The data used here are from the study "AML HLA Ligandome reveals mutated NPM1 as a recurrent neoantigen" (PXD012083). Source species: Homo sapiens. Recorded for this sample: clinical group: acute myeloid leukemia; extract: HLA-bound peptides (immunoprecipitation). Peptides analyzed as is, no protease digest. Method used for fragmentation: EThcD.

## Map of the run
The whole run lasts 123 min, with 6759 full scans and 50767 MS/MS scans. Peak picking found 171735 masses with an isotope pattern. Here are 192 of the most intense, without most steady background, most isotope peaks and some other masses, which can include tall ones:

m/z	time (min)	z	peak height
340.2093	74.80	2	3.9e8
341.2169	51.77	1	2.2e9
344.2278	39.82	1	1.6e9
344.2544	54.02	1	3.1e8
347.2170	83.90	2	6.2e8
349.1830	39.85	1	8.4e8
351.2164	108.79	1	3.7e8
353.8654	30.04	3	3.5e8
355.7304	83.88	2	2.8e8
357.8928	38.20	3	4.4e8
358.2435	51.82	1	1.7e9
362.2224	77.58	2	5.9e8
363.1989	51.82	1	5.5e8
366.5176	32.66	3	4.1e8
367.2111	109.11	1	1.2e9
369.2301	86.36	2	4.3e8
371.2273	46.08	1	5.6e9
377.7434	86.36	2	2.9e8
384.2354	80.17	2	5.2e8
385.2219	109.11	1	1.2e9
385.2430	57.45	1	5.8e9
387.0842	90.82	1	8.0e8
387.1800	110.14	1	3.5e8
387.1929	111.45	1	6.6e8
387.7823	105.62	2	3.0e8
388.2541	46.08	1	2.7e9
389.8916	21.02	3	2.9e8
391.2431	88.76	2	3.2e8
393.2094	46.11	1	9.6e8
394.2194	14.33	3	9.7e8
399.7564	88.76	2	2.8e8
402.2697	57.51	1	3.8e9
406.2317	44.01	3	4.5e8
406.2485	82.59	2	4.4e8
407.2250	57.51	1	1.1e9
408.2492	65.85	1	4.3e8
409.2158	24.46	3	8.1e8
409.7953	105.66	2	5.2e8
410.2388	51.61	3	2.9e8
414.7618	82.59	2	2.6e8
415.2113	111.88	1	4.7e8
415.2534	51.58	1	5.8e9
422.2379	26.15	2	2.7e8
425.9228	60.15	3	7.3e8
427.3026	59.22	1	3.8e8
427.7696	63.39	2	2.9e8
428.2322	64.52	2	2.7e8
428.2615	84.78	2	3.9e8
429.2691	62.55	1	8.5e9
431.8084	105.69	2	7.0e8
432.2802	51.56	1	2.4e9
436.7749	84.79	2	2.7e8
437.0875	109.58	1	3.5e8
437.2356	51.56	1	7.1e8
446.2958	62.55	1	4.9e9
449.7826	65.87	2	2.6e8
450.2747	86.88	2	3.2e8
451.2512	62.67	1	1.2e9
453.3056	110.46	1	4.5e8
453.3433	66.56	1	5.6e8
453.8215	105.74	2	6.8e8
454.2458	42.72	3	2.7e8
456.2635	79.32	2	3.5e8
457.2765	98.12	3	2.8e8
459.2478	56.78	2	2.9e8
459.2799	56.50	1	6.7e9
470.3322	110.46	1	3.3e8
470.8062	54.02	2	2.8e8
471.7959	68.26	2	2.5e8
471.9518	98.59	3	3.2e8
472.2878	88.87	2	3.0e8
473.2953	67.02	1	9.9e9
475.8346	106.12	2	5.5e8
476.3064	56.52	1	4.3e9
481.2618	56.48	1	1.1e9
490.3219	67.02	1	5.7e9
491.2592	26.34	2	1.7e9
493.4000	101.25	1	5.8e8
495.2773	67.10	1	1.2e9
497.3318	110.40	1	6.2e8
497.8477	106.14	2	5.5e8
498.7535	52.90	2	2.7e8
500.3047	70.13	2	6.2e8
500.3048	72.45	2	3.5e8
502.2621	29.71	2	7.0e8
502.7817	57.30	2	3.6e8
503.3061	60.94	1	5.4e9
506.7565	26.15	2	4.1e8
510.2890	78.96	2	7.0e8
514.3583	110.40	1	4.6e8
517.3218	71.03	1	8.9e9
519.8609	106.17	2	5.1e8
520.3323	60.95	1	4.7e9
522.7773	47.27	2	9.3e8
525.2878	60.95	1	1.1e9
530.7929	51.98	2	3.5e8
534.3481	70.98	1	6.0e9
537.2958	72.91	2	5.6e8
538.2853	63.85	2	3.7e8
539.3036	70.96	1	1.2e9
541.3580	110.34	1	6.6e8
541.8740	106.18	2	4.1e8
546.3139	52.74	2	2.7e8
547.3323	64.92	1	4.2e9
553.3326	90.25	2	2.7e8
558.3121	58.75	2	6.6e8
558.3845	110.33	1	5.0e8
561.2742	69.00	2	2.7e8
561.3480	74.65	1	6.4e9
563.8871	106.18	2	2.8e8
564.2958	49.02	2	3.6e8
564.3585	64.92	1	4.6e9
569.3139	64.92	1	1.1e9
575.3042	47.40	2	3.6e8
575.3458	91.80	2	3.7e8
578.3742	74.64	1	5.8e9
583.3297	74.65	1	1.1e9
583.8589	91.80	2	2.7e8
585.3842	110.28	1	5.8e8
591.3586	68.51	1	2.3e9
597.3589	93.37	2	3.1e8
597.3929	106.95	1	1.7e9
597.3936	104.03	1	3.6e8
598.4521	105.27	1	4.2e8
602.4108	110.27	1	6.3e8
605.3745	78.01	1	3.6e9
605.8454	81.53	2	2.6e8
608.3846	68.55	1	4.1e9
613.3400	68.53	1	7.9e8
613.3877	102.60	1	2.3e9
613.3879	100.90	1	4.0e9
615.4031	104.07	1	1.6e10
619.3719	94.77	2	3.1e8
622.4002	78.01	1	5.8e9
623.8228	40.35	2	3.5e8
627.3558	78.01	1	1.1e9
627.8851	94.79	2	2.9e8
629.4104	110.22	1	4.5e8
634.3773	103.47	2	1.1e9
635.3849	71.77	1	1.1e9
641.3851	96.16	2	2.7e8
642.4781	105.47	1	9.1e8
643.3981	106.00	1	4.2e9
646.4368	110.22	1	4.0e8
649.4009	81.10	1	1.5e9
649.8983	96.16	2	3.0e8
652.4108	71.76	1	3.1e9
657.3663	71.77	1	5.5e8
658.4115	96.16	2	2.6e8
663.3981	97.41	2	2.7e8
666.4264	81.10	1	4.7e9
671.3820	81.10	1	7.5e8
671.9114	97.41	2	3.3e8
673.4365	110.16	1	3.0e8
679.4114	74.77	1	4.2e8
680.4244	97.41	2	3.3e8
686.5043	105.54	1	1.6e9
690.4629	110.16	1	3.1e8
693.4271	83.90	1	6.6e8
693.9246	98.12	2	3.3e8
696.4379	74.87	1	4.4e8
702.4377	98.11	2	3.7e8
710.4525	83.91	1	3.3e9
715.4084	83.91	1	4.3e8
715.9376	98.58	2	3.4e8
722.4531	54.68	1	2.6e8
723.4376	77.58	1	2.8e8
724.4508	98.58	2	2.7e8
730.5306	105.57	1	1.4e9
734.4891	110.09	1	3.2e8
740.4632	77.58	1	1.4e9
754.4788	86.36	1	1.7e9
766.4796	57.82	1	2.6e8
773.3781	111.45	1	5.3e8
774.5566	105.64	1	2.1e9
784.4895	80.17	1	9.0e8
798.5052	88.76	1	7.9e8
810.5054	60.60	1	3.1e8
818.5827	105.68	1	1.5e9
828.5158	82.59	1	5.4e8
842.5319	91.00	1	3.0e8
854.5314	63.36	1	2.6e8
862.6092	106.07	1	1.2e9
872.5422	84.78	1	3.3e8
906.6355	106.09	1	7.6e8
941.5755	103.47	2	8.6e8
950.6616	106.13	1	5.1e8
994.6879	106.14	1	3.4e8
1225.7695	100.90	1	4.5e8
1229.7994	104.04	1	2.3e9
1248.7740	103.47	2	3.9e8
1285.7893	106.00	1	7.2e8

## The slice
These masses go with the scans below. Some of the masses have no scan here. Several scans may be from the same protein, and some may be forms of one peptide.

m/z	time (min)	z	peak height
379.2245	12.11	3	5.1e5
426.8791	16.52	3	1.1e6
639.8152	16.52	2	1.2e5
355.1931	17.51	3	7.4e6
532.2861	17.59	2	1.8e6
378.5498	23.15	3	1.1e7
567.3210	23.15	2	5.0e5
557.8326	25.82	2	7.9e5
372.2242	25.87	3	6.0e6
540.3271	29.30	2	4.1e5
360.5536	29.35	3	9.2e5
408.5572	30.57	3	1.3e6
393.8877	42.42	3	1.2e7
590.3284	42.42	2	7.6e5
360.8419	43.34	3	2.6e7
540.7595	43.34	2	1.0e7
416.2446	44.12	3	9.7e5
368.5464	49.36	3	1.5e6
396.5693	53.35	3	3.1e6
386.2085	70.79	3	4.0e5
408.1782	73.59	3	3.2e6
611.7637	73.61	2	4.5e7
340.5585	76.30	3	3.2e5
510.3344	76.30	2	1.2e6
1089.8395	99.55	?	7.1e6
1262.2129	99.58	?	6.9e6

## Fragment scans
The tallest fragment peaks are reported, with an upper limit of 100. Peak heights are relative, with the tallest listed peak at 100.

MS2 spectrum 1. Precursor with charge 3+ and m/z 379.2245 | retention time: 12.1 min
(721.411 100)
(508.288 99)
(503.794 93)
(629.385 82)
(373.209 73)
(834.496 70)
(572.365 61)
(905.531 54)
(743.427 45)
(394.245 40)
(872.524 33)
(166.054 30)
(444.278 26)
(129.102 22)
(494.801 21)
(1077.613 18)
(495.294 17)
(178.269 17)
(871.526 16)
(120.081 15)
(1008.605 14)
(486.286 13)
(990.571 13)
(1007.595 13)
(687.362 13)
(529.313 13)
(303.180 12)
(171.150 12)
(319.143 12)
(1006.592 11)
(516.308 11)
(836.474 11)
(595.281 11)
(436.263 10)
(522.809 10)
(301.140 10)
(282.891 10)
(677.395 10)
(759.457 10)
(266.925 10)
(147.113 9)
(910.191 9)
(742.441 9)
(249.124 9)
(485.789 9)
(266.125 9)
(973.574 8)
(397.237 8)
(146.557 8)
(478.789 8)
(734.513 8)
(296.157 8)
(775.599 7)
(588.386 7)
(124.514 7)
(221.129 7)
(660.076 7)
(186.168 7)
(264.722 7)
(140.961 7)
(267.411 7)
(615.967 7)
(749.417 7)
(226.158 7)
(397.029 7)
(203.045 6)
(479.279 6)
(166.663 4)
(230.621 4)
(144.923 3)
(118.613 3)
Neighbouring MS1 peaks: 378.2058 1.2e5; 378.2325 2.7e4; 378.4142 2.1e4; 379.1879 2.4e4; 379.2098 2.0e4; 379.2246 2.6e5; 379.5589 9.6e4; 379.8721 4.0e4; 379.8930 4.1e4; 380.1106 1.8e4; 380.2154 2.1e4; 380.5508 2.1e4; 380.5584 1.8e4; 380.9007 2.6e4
Likeliest peptide: FTKNGRLATK
How sure: confident
Ions assigned: imm F = 120.081; y(1)-18 = 129.102; y(1) = 147.113; a(2) = 221.129; b(2) = 249.124; z(3) = 303.180; c(3) = 394.245; z(8)^2+ = 436.263; y(8)^2+ = 444.278; y(9)-18^2+ = 485.789; y(9)-17^2+ = 486.286; y(9)^2+ = 494.801; c(9)^2+ = 503.794; c(4) = 508.288; z(5) = 572.365; y(5) = 588.386; z(6) = 629.385; b(6)-17 = 687.362; c(6) = 721.411; z(7) = 743.427; y(7) = 759.457; c(7) = 834.496; z(8) = 871.526; c(8) = 905.531; c(9) = 1006.592; c(9) M+1 = 1007.595; c(9) M+2 = 1008.605

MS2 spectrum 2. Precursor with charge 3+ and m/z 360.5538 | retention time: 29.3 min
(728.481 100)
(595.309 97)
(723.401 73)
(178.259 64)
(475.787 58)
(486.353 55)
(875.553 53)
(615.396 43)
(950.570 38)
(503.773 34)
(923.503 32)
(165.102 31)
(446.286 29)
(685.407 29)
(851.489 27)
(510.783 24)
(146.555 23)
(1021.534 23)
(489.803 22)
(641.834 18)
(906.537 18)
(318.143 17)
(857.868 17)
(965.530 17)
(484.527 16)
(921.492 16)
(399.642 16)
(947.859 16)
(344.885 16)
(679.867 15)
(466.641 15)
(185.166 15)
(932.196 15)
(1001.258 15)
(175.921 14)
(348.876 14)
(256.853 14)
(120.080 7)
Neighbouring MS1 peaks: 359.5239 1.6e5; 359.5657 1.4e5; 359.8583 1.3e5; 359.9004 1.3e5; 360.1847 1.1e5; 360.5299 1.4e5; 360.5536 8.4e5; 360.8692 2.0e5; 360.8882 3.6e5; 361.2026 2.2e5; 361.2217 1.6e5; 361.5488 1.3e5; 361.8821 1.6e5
Likeliest peptide: TSFLEKKVK
How sure: confident
Ions assigned: imm F = 120.080; b(3)-18 = 318.143; y(7)^2+ = 446.286; c(8)^2+ = 475.787; z(4) = 486.353; y(8)^2+ = 489.803; c(5) = 595.309; z(5) = 615.396; c(6) = 723.401; z(6) = 728.481; z(7) = 875.553; c(8) = 950.570

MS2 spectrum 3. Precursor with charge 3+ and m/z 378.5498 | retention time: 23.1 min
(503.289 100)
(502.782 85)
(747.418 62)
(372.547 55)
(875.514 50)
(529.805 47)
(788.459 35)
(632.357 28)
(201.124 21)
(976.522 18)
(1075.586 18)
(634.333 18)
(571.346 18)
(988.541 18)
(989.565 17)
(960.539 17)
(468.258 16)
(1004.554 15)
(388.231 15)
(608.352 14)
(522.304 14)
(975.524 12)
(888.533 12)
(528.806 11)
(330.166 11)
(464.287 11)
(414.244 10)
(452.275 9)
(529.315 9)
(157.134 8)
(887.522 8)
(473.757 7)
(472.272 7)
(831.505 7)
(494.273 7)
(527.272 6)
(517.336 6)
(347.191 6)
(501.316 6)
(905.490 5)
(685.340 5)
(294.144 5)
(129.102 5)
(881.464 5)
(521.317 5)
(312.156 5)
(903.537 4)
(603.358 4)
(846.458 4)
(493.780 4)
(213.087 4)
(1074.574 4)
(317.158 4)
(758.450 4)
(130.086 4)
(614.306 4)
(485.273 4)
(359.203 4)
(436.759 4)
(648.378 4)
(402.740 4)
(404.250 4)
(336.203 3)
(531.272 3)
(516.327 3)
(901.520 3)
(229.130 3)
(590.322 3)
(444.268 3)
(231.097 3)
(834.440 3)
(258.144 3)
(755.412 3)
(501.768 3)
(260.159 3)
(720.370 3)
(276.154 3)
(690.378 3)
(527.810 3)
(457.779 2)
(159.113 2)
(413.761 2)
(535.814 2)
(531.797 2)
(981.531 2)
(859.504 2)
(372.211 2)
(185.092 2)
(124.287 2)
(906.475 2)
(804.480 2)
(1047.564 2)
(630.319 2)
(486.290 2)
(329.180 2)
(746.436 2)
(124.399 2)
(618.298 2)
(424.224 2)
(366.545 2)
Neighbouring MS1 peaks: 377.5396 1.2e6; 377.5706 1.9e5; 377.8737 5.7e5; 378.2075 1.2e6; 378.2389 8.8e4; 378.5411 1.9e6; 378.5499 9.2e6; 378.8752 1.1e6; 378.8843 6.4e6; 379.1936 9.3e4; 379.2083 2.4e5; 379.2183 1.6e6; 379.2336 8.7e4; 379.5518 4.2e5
Likeliest peptide: ETVRMIKEK
How sure: confident
Ions assigned: y(1)-18 = 129.102; y(1)-17 = 130.086; internal TV = 201.124; b(2)-18 = 213.087; b(2) = 231.097; y(2)-18 = 258.144; y(2) = 276.154; b(3)-18 = 312.156; b(3) = 330.166; c(3) = 347.191; precursor-18^3+ = 372.547; z(3) = 388.231; y(6)^2+ = 402.740; y(3) = 404.250; z(7)^2+ = 444.268; y(7)^2+ = 452.275; b(4)-18 = 468.258; b(8)^2+ = 494.273; z(4) = 501.316; c(8)^2+ = 502.782; c(4) = 503.289; y(4) = 517.336; z(5) = 632.357; c(5) = 634.333; y(5) = 648.378; c(6) = 747.418; z(6) = 788.459; y(6) = 804.480; c(7) = 875.514; z(7) = 887.522; z(7)+1 = 888.533; y(7) = 903.537; c(8) = 1004.554

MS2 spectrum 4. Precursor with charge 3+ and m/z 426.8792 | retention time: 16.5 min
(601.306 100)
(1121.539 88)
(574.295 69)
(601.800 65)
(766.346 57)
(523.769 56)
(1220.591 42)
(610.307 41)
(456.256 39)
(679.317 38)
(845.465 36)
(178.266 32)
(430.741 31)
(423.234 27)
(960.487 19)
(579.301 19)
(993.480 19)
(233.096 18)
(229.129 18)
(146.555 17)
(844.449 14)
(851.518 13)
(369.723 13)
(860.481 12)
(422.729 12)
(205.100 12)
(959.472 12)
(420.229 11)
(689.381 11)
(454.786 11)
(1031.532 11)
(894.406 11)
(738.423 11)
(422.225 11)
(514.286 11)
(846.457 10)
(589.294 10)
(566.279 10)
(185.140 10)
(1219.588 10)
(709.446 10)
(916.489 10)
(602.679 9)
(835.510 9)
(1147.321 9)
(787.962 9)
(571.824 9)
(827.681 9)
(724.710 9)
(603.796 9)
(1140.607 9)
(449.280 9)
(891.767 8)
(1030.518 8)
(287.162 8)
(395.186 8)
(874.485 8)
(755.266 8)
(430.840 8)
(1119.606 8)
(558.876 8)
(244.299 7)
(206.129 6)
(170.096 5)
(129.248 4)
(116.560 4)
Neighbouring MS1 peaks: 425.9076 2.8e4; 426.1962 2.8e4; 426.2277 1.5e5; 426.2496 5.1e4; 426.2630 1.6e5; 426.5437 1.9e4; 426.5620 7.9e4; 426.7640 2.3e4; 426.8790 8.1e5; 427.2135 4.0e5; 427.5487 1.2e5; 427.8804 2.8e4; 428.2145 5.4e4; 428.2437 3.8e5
Likeliest peptide: MTADSRSQVQR
How sure: confident
Ions assigned: a(2) = 205.100; b(2) = 233.096; z(2) = 287.162; y(7)-17^2+ = 422.225; z(7)^2+ = 422.729; y(7)^2+ = 430.741; z(4) = 514.286; y(9)^2+ = 523.769; z(10)^2+ = 566.279; y(10)^2+ = 574.295; z(5) = 601.306; c(6) = 679.317; c(7) = 766.346; z(7) = 844.449; y(7) = 860.481; c(8) = 894.406; z(8) = 959.472; z(8)+1 = 960.487; c(9) = 993.480; z(9) = 1030.518; c(10) = 1121.539

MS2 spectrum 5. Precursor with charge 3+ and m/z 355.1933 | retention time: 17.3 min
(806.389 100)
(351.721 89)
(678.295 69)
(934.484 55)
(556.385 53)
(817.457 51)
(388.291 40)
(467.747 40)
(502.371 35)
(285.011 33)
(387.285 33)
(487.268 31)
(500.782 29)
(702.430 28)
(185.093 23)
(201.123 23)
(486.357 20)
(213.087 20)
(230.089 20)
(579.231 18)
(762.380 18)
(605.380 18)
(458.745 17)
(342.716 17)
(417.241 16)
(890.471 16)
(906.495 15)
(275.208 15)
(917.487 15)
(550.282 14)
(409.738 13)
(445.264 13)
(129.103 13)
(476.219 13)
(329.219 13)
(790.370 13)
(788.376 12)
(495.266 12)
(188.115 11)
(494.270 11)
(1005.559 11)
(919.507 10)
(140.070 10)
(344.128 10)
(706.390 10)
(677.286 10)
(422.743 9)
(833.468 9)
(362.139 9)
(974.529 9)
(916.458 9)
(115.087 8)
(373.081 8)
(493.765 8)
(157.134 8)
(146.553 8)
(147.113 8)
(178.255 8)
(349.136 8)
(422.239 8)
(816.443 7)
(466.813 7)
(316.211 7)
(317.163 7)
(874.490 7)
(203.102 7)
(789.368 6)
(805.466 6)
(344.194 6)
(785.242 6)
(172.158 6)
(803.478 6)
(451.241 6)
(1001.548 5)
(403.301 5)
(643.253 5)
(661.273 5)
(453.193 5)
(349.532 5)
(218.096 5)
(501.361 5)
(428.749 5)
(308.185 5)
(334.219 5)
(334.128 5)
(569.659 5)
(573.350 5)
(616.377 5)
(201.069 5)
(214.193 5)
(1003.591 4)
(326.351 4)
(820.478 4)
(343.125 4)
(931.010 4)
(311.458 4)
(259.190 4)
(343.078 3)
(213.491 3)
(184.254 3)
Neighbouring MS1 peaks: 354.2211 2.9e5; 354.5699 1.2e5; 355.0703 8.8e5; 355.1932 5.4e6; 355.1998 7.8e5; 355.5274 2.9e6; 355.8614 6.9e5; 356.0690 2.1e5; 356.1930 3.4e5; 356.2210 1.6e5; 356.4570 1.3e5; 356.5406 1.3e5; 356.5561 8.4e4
Likeliest peptide: ETMPCVKKK
How sure: confident
Ions assigned: y(1)-18 = 129.103; y(1) = 147.113; internal PC = 201.069; a(2) = 203.102; b(2)-18 = 213.087; z(2) = 259.190; y(2) = 275.208; b(3)-18 = 344.128; y(6)^2+ = 351.721; b(3) = 362.139; z(3) = 387.285; z(3)+1 = 388.291; y(3) = 403.301; y(7)^2+ = 417.241; c(8)^2+ = 467.747; c(4) = 476.219; z(4) = 486.357; y(4) = 502.371; c(5) = 579.231; y(5) = 605.380; b(6)-18 = 643.253; b(6) = 661.273; c(6)-1 = 677.286; c(6) = 678.295; y(6) = 702.430; b(7) = 789.368; c(7) = 806.389; y(7)-17 = 816.443; z(7) = 817.457; y(7) = 833.468; y(8)-17 = 917.487; z(8)+1 = 919.507; c(8) = 934.484

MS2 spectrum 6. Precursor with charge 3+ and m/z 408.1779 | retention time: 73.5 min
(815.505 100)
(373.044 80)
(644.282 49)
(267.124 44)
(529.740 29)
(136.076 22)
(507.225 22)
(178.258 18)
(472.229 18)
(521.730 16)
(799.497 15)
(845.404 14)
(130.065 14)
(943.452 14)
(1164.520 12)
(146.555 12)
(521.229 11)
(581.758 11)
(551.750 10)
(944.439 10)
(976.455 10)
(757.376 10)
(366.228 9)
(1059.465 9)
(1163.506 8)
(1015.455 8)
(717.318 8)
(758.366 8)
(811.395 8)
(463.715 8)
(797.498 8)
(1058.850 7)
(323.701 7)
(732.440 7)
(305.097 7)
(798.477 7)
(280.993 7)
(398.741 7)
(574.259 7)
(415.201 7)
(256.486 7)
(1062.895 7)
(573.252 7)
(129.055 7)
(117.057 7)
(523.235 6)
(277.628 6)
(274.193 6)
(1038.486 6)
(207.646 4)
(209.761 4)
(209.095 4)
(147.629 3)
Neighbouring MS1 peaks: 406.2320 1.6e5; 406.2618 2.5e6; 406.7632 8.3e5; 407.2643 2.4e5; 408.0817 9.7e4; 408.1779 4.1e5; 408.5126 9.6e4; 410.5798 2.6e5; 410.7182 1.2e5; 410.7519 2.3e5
Likeliest peptide: DDMKHLWDY
How sure: confident
Ions assigned: imm Y = 136.076; internal LWD = 415.201; b(7)^2+ = 463.715; c(7)^2+ = 472.229; c(4) = 507.225; b(8)^2+ = 521.229; c(8)^2+ = 529.740; c(5) = 644.282; z(5) = 717.318; c(6) = 757.376; z(6) = 845.404; c(7) = 943.452; z(7) = 976.455

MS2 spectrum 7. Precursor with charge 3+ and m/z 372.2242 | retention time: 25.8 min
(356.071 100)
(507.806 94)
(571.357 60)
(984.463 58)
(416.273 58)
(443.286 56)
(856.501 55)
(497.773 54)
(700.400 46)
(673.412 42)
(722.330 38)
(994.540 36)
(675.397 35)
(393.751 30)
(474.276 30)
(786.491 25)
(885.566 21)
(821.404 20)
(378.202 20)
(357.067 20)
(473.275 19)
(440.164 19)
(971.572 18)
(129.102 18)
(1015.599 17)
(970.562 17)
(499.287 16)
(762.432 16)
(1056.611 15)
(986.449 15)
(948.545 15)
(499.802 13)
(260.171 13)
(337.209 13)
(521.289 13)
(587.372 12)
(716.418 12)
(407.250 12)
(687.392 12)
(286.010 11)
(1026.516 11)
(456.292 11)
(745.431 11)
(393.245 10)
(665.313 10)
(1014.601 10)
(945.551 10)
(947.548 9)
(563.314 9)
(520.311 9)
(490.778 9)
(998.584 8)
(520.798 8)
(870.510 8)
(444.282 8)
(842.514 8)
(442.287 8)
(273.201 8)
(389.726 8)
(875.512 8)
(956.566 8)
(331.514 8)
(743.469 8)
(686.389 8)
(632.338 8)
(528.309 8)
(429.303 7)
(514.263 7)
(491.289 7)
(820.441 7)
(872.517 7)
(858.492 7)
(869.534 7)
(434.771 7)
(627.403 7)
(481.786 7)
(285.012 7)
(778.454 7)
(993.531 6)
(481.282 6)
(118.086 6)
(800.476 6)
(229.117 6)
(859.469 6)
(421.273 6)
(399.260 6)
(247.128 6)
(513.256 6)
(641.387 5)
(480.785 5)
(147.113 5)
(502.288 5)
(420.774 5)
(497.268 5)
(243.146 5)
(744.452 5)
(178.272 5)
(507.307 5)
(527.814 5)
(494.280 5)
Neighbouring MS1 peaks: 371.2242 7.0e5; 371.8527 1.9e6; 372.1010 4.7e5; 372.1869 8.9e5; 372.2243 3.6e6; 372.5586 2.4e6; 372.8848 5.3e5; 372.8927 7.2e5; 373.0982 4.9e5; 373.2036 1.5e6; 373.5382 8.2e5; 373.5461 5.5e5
Likeliest peptide: KNREKIVEV
How sure: confident
Ions assigned: y(1) = 118.086; y(2)-18 = 229.117; b(2) = 243.146; y(2) = 247.128; c(2) = 260.171; c(5)^2+ = 337.209; c(6)^2+ = 393.751; c(3) = 416.273; b(7)^2+ = 434.771; c(7)^2+ = 443.286; b(8)-17^2+ = 490.778; b(8)^2+ = 499.287; c(8)^2+ = 507.806; z(5) = 571.357; y(5) = 587.372; c(5) = 673.412; z(6) = 700.400; y(6) = 716.418; c(6) = 786.491; z(7) = 856.501; y(7) = 872.517; c(7) = 885.566; c(8) = 1014.601

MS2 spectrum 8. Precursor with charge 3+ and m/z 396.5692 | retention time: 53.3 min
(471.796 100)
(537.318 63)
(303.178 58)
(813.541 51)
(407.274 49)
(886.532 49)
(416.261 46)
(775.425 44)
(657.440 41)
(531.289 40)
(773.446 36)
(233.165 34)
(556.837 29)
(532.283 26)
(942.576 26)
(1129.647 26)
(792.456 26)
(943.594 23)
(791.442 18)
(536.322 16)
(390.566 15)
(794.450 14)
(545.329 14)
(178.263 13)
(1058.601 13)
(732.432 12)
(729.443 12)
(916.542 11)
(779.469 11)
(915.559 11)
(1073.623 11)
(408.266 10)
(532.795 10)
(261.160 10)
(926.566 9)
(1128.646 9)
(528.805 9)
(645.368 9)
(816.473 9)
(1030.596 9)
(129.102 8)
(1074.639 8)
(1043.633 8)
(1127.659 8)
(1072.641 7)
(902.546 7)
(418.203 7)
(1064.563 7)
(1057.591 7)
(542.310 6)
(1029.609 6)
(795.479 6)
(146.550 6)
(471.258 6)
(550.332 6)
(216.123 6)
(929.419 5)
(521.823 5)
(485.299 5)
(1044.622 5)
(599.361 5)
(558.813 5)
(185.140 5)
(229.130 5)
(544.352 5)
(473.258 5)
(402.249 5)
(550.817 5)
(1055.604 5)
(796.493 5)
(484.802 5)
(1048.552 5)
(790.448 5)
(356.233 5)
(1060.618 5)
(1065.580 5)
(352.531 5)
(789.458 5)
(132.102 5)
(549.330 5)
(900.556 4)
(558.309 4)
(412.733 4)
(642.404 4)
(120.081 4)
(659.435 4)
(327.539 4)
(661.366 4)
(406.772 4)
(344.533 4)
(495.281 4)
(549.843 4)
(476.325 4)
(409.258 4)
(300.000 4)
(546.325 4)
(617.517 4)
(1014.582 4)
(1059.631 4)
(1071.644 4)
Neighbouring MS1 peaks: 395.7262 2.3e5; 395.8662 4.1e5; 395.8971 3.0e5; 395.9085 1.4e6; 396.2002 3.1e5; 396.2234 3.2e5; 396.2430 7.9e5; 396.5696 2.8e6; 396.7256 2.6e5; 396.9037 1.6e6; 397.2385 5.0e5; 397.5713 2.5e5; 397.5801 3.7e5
Likeliest peptide: ERIKIREMI
How sure: confident
Ions assigned: y(1) = 132.102; c(2) = 303.178; precursor-18^3+ = 390.566; c(6)^2+ = 407.274; c(3) = 416.261; c(7)^2+ = 471.796; z(8)^2+ = 521.823; b(8)^2+ = 528.805; c(8)^2+ = 537.318; c(4) = 544.352; c(5) = 657.440; y(5) = 661.366; z(6) = 773.446; y(6) = 789.458; c(6) = 813.541; z(7) = 886.532; y(7) = 902.546; c(7) = 942.576; z(8)+1 = 1043.633; c(8) = 1073.623

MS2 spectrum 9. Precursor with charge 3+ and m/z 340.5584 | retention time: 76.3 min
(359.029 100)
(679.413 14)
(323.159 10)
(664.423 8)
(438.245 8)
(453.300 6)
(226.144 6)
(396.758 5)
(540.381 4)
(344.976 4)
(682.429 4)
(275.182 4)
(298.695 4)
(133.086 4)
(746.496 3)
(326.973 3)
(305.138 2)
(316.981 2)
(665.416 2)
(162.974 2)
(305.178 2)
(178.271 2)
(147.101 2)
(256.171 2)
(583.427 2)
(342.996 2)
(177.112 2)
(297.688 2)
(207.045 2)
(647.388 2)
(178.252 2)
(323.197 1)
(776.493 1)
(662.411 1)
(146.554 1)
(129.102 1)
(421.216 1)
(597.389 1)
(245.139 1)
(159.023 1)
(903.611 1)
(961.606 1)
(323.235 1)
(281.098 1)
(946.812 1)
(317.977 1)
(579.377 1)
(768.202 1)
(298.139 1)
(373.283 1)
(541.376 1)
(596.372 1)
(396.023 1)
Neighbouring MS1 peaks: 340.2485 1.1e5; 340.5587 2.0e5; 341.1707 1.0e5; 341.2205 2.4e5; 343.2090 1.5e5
Likeliest peptide: TRYLIKLL
How sure: confident
Ions assigned: c(2) = 275.182; y(3) = 373.283; c(6)^2+ = 396.758; b(3) = 421.216; c(3) = 438.245; c(7)^2+ = 453.300; z(5) = 583.427; b(5) = 647.388; c(5) = 664.423; z(6) = 746.496

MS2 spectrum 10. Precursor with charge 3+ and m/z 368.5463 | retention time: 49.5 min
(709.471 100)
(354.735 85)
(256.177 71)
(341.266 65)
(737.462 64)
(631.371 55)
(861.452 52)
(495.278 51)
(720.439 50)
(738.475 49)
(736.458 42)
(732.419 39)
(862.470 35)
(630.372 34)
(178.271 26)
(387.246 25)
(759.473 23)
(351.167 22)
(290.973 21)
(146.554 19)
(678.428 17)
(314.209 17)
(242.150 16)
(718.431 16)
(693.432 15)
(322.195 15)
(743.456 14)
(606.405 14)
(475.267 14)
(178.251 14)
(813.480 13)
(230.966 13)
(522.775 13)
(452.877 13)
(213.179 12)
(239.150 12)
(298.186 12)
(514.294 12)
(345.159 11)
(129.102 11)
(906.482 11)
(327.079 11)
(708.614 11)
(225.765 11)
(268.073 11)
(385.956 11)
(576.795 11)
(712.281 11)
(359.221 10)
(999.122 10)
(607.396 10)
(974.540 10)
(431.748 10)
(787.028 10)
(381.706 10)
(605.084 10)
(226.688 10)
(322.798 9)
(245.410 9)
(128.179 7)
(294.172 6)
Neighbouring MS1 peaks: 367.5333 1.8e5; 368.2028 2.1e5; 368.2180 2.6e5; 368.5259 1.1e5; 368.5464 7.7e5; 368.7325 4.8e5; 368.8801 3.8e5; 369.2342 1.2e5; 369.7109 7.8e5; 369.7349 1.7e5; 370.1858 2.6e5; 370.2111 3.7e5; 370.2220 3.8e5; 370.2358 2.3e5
Likeliest peptide: LQCLRTEKL
How sure: confident
Ions assigned: b(2) = 242.150; b(3) = 345.159; y(7)^2+ = 431.748; c(4) = 475.267; c(8)^2+ = 495.278; z(5) = 630.372; c(5) = 631.371; c(6) = 732.419; z(6) = 743.456; y(6) = 759.473; c(7) = 861.452; y(7) = 862.470; z(8) = 974.540

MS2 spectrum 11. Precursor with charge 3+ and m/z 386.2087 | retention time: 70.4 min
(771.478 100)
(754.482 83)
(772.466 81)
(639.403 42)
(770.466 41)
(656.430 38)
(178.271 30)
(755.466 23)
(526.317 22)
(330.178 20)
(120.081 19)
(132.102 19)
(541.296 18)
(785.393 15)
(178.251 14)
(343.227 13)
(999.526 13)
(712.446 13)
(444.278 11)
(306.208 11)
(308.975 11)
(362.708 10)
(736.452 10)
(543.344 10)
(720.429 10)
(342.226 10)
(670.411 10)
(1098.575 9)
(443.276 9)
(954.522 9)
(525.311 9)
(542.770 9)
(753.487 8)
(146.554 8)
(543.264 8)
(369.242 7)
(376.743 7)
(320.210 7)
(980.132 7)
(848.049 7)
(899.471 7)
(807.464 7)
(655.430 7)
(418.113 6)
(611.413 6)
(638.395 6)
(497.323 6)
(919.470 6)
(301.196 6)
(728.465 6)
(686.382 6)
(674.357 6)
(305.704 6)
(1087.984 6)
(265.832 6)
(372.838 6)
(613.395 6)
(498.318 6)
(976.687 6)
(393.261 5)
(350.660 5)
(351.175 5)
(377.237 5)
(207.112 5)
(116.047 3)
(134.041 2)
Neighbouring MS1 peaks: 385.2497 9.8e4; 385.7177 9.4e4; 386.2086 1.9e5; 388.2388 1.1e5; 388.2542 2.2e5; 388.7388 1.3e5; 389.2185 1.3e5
Likeliest peptide: EGFSLPHLTR
How sure: fairly confident
Ions assigned: imm F = 120.081; y(4) = 526.317; z(6) = 720.429; y(6) = 736.452; c(7) = 785.393; z(7) = 807.464; z(8) = 954.522; c(9) = 999.526

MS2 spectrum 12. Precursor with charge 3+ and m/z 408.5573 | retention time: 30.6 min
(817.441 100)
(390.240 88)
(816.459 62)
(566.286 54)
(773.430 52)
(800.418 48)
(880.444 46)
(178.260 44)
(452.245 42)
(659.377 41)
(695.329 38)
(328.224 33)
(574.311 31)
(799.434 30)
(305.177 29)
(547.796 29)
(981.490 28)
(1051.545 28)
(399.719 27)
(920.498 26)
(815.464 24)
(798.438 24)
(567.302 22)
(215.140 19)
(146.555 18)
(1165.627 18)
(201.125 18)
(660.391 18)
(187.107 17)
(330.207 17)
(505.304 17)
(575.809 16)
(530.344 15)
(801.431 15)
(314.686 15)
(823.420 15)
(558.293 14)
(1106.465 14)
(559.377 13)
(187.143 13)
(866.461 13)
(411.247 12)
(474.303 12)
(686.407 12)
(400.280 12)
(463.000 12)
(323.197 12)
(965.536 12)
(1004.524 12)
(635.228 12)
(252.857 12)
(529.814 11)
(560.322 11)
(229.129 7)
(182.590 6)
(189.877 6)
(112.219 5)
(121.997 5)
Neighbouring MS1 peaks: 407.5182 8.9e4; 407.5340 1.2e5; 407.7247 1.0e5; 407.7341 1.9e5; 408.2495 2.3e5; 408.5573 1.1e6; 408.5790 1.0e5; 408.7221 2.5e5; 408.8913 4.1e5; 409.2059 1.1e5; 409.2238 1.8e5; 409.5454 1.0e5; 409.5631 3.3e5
Likeliest peptide: RMFNEKGTLK
How sure: confident
Ions assigned: y(4)-17^2+ = 201.125; c(2) = 305.177; c(3) = 452.245; z(5) = 530.344; c(9)^2+ = 547.796; c(4) = 566.286; z(6) = 659.377; z(6)+1 = 660.391; c(5) = 695.329; z(7) = 773.430; c(6) = 823.420; c(7) = 880.444; z(8) = 920.498; c(8) = 981.490; z(9) = 1051.545

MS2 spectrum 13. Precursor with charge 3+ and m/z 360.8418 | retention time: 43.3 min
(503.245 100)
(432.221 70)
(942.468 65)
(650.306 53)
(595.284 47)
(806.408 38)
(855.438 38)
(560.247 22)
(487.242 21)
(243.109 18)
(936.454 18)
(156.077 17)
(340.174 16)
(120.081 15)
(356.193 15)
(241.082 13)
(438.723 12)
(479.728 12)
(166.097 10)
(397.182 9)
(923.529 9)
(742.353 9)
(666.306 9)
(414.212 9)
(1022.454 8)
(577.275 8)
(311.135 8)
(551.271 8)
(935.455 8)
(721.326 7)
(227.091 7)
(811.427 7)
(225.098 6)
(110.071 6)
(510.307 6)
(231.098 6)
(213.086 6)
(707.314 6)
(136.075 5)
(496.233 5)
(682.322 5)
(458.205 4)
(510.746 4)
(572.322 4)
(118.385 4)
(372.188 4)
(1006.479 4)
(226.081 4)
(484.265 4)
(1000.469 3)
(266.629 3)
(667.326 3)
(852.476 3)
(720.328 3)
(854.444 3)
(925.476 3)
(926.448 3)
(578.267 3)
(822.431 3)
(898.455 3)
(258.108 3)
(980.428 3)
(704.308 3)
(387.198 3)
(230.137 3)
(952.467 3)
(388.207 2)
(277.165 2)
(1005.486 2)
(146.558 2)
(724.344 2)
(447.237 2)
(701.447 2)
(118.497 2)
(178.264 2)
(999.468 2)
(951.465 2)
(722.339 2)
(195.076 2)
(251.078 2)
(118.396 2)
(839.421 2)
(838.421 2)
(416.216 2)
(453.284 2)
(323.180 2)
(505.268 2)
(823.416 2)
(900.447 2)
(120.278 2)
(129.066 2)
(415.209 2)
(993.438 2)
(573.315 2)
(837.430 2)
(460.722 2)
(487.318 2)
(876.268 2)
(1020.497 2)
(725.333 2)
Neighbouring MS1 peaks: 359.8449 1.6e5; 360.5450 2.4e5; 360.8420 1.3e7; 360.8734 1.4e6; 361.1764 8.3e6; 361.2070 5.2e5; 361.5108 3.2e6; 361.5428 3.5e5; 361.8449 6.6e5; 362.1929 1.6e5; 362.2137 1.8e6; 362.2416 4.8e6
Likeliest peptide: EERYFISH
How sure: confident
Ions assigned: imm H = 110.071; imm F = 120.081; imm Y = 136.075; y(1) = 156.077; y(2)-18 = 225.098; z(2) = 227.091; a(2) = 231.098; b(2)-18 = 241.082; y(2) = 243.109; z(3) = 340.174; y(3) = 356.193; a(3) = 387.198; b(3)-18 = 397.182; c(3) = 432.221; z(4) = 487.242; b(4)-18 = 560.247; c(4) = 595.284; z(5) = 650.306; b(5)-18 = 707.314; b(5) = 725.333; c(5) = 742.353; z(6) = 806.408; y(6) = 822.431; c(6) = 855.438; z(7) = 935.455; z(7)+1 = 936.454; c(7) = 942.468; y(7) = 951.465; y(7) M+1 = 952.467

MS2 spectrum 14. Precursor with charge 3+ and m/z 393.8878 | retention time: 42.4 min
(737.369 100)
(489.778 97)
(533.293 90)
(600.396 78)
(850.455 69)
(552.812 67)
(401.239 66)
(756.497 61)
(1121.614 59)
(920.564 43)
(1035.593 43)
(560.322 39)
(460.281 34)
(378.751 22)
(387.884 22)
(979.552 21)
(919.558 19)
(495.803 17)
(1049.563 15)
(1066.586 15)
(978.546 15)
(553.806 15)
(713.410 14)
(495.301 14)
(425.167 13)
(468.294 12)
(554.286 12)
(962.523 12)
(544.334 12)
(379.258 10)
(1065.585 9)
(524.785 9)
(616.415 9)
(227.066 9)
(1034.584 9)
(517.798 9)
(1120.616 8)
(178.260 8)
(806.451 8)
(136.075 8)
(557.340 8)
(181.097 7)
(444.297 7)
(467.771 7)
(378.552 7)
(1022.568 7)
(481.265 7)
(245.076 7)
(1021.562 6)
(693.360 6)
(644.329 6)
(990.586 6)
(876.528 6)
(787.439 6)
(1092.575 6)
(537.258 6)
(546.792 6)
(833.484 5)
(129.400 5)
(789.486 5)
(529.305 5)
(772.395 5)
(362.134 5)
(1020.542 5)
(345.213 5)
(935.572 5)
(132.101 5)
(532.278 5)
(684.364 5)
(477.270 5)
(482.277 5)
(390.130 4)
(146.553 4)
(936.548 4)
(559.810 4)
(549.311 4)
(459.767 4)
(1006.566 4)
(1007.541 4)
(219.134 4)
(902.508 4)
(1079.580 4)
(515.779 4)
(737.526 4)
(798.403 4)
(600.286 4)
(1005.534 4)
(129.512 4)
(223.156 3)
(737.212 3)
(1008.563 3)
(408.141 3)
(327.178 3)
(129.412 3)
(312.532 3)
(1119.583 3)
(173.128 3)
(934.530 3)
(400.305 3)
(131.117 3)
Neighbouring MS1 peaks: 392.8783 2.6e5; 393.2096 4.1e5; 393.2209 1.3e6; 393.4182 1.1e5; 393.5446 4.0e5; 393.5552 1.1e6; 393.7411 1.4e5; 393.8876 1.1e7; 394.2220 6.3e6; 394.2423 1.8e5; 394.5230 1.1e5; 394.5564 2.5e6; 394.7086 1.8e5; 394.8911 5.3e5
Likeliest peptide: EDYRRLKSL
How sure: confident
Ions assigned: y(1) = 132.101; imm Y = 136.075; y(2) = 219.134; b(2)-18 = 227.066; b(2) = 245.076; y(7)^3+ = 312.532; z(6)^2+ = 378.751; precursor-18^3+ = 387.884; b(3)-18 = 390.130; b(3) = 408.141; c(3) = 425.167; z(4) = 444.297; z(7)^2+ = 460.281; y(7)^2+ = 468.294; b(7)^2+ = 481.265; c(7)^2+ = 489.778; b(8)-18^2+ = 515.779; z(8)^2+ = 517.798; b(8)^2+ = 524.785; c(8)^2+ = 533.293; z(5) = 600.396; y(5) = 616.415; c(5) = 737.369; z(6) = 756.497; c(6) = 850.455; z(7) = 919.558; z(7)+1 = 920.564; y(7) = 935.572; c(7) = 978.546; z(8) = 1034.584; z(8)+1 = 1035.593; c(8) = 1065.585

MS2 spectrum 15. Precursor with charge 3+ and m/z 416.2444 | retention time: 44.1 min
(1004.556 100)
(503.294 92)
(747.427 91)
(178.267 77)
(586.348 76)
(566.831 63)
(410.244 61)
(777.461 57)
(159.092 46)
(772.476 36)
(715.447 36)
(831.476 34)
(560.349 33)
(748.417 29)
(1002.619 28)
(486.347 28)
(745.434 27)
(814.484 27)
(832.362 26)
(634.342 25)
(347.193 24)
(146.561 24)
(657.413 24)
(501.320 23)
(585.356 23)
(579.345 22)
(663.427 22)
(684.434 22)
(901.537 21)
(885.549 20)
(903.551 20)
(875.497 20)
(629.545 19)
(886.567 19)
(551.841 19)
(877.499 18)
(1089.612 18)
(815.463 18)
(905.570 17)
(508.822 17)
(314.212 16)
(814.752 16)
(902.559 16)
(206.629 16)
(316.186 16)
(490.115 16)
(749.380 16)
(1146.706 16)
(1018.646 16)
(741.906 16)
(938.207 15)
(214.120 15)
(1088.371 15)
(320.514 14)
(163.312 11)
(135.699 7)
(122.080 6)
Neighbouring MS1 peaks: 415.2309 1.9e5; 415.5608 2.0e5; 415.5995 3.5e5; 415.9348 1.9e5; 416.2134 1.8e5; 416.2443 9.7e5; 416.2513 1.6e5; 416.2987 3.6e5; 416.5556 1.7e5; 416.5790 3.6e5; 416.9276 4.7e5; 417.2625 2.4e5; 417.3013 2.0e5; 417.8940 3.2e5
Against scan 3, this peptide measures about 113.08 Da heavier. The peaks in common include scan 3's c(3), c(4), c(5), c(6), c(7) and c(8). Moved by the same mass, divided by the ion's charge: scan 3's y(7)^2+ to 508.822 (y(8)^2+ here), z(3) to 501.320 (z(4) here), z(5) to 745.434 (z(6) here), z(6) to 901.537 (z(7) here).
Likeliest peptide: ETVRMIKEKL
How sure: confident
Ions assigned: c(3) = 347.193; precursor-18^3+ = 410.244; z(4) = 501.320; c(4) = 503.294; y(8)^2+ = 508.822; c(9)^2+ = 566.831; c(5) = 634.342; z(6) = 745.434; c(6) = 747.427; c(7) = 875.497; z(7) = 901.537; c(8) = 1004.556

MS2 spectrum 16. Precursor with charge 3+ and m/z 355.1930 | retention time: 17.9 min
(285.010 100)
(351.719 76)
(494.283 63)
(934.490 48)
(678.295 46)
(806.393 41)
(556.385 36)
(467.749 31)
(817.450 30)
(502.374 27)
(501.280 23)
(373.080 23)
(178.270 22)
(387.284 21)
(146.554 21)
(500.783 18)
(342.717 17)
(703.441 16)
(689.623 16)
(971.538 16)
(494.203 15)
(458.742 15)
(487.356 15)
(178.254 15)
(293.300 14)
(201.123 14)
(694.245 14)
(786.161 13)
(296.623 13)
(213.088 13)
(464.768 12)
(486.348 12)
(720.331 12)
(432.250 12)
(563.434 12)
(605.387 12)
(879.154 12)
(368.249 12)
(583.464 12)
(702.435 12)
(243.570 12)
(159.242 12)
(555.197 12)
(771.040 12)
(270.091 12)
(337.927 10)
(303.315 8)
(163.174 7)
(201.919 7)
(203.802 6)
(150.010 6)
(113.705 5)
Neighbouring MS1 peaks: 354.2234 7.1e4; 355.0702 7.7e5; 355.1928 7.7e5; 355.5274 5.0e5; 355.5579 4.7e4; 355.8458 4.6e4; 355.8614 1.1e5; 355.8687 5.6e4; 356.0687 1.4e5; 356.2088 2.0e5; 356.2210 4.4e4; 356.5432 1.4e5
The same precursor as scan 5. Shared peaks include that scan's c(8)^2+, y(4), y(5), y(6), y(6)^2+, z(3), z(4) and z(7).
Likeliest peptide: ETMPCVKKK
How sure: confident
Ions assigned: b(2)-18 = 213.088; y(6)^2+ = 351.719; z(3) = 387.284; c(8)^2+ = 467.749; z(4) = 486.348; y(4) = 502.374; y(5) = 605.387; c(6) = 678.295; y(6) = 702.435; c(7) = 806.393; z(7) = 817.450; c(8) = 934.490

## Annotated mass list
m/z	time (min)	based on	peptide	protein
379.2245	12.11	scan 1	FTKNGRLATK	TMEM126B
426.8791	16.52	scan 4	MTADSRSQVQR	PSMA6
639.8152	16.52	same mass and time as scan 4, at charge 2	MTADSRSQVQR	PSMA6
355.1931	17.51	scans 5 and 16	ETMPCVKKK	RRM2
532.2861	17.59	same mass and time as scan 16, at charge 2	ETMPCVKKK	RRM2
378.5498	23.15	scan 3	ETVRMIKEK	ACTR2
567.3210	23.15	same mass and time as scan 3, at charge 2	ETVRMIKEK	ACTR2
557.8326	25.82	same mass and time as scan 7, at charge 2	KNREKIVEV	ACTR2
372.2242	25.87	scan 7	KNREKIVEV	ACTR2
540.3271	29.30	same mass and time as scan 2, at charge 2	TSFLEKKVK	PSMA6
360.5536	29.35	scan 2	TSFLEKKVK	PSMA6
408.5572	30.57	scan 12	RMFNEKGTLK	PXK
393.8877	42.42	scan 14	EDYRRLKSL	RPF2
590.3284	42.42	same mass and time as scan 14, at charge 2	EDYRRLKSL	RPF2
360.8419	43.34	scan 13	EERYFISH	RRM2
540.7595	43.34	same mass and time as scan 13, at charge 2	EERYFISH	RRM2
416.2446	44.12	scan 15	ETVRMIKEKL	ACTR2
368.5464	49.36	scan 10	LQCLRTEKL	CGAS
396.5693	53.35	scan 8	ERIKIREMI	GID8
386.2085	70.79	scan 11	EGFSLPHLTR	ACTR2
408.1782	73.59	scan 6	DDMKHLWDY	ACTR2
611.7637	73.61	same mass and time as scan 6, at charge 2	DDMKHLWDY	ACTR2
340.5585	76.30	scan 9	TRYLIKLL	ACTR2
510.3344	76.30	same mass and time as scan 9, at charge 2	TRYLIKLL	ACTR2
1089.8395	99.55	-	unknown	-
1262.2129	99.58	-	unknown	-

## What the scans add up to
- Scans 2 and 4: 2 peptides of Proteasome subunit alpha type-6 (PSMA6, P60900). These scans cover residues 83-93 and 176-184 of its 246 residues.
- Scans 3, 6, 7, 9, 11 and 15: 6 peptides of Actin-related protein 2 (ACTR2, P61160). These scans cover residues 83-91, 118-126, 171-180, 190-197 and 211-220 of its 394 residues.
- Scans 5, 13 and 16: 2 peptides of Ribonucleoside-diphosphate reductase subunit M2 (RRM2, P31350). These scans cover residues 122-129 and 198-206 of its 389 residues.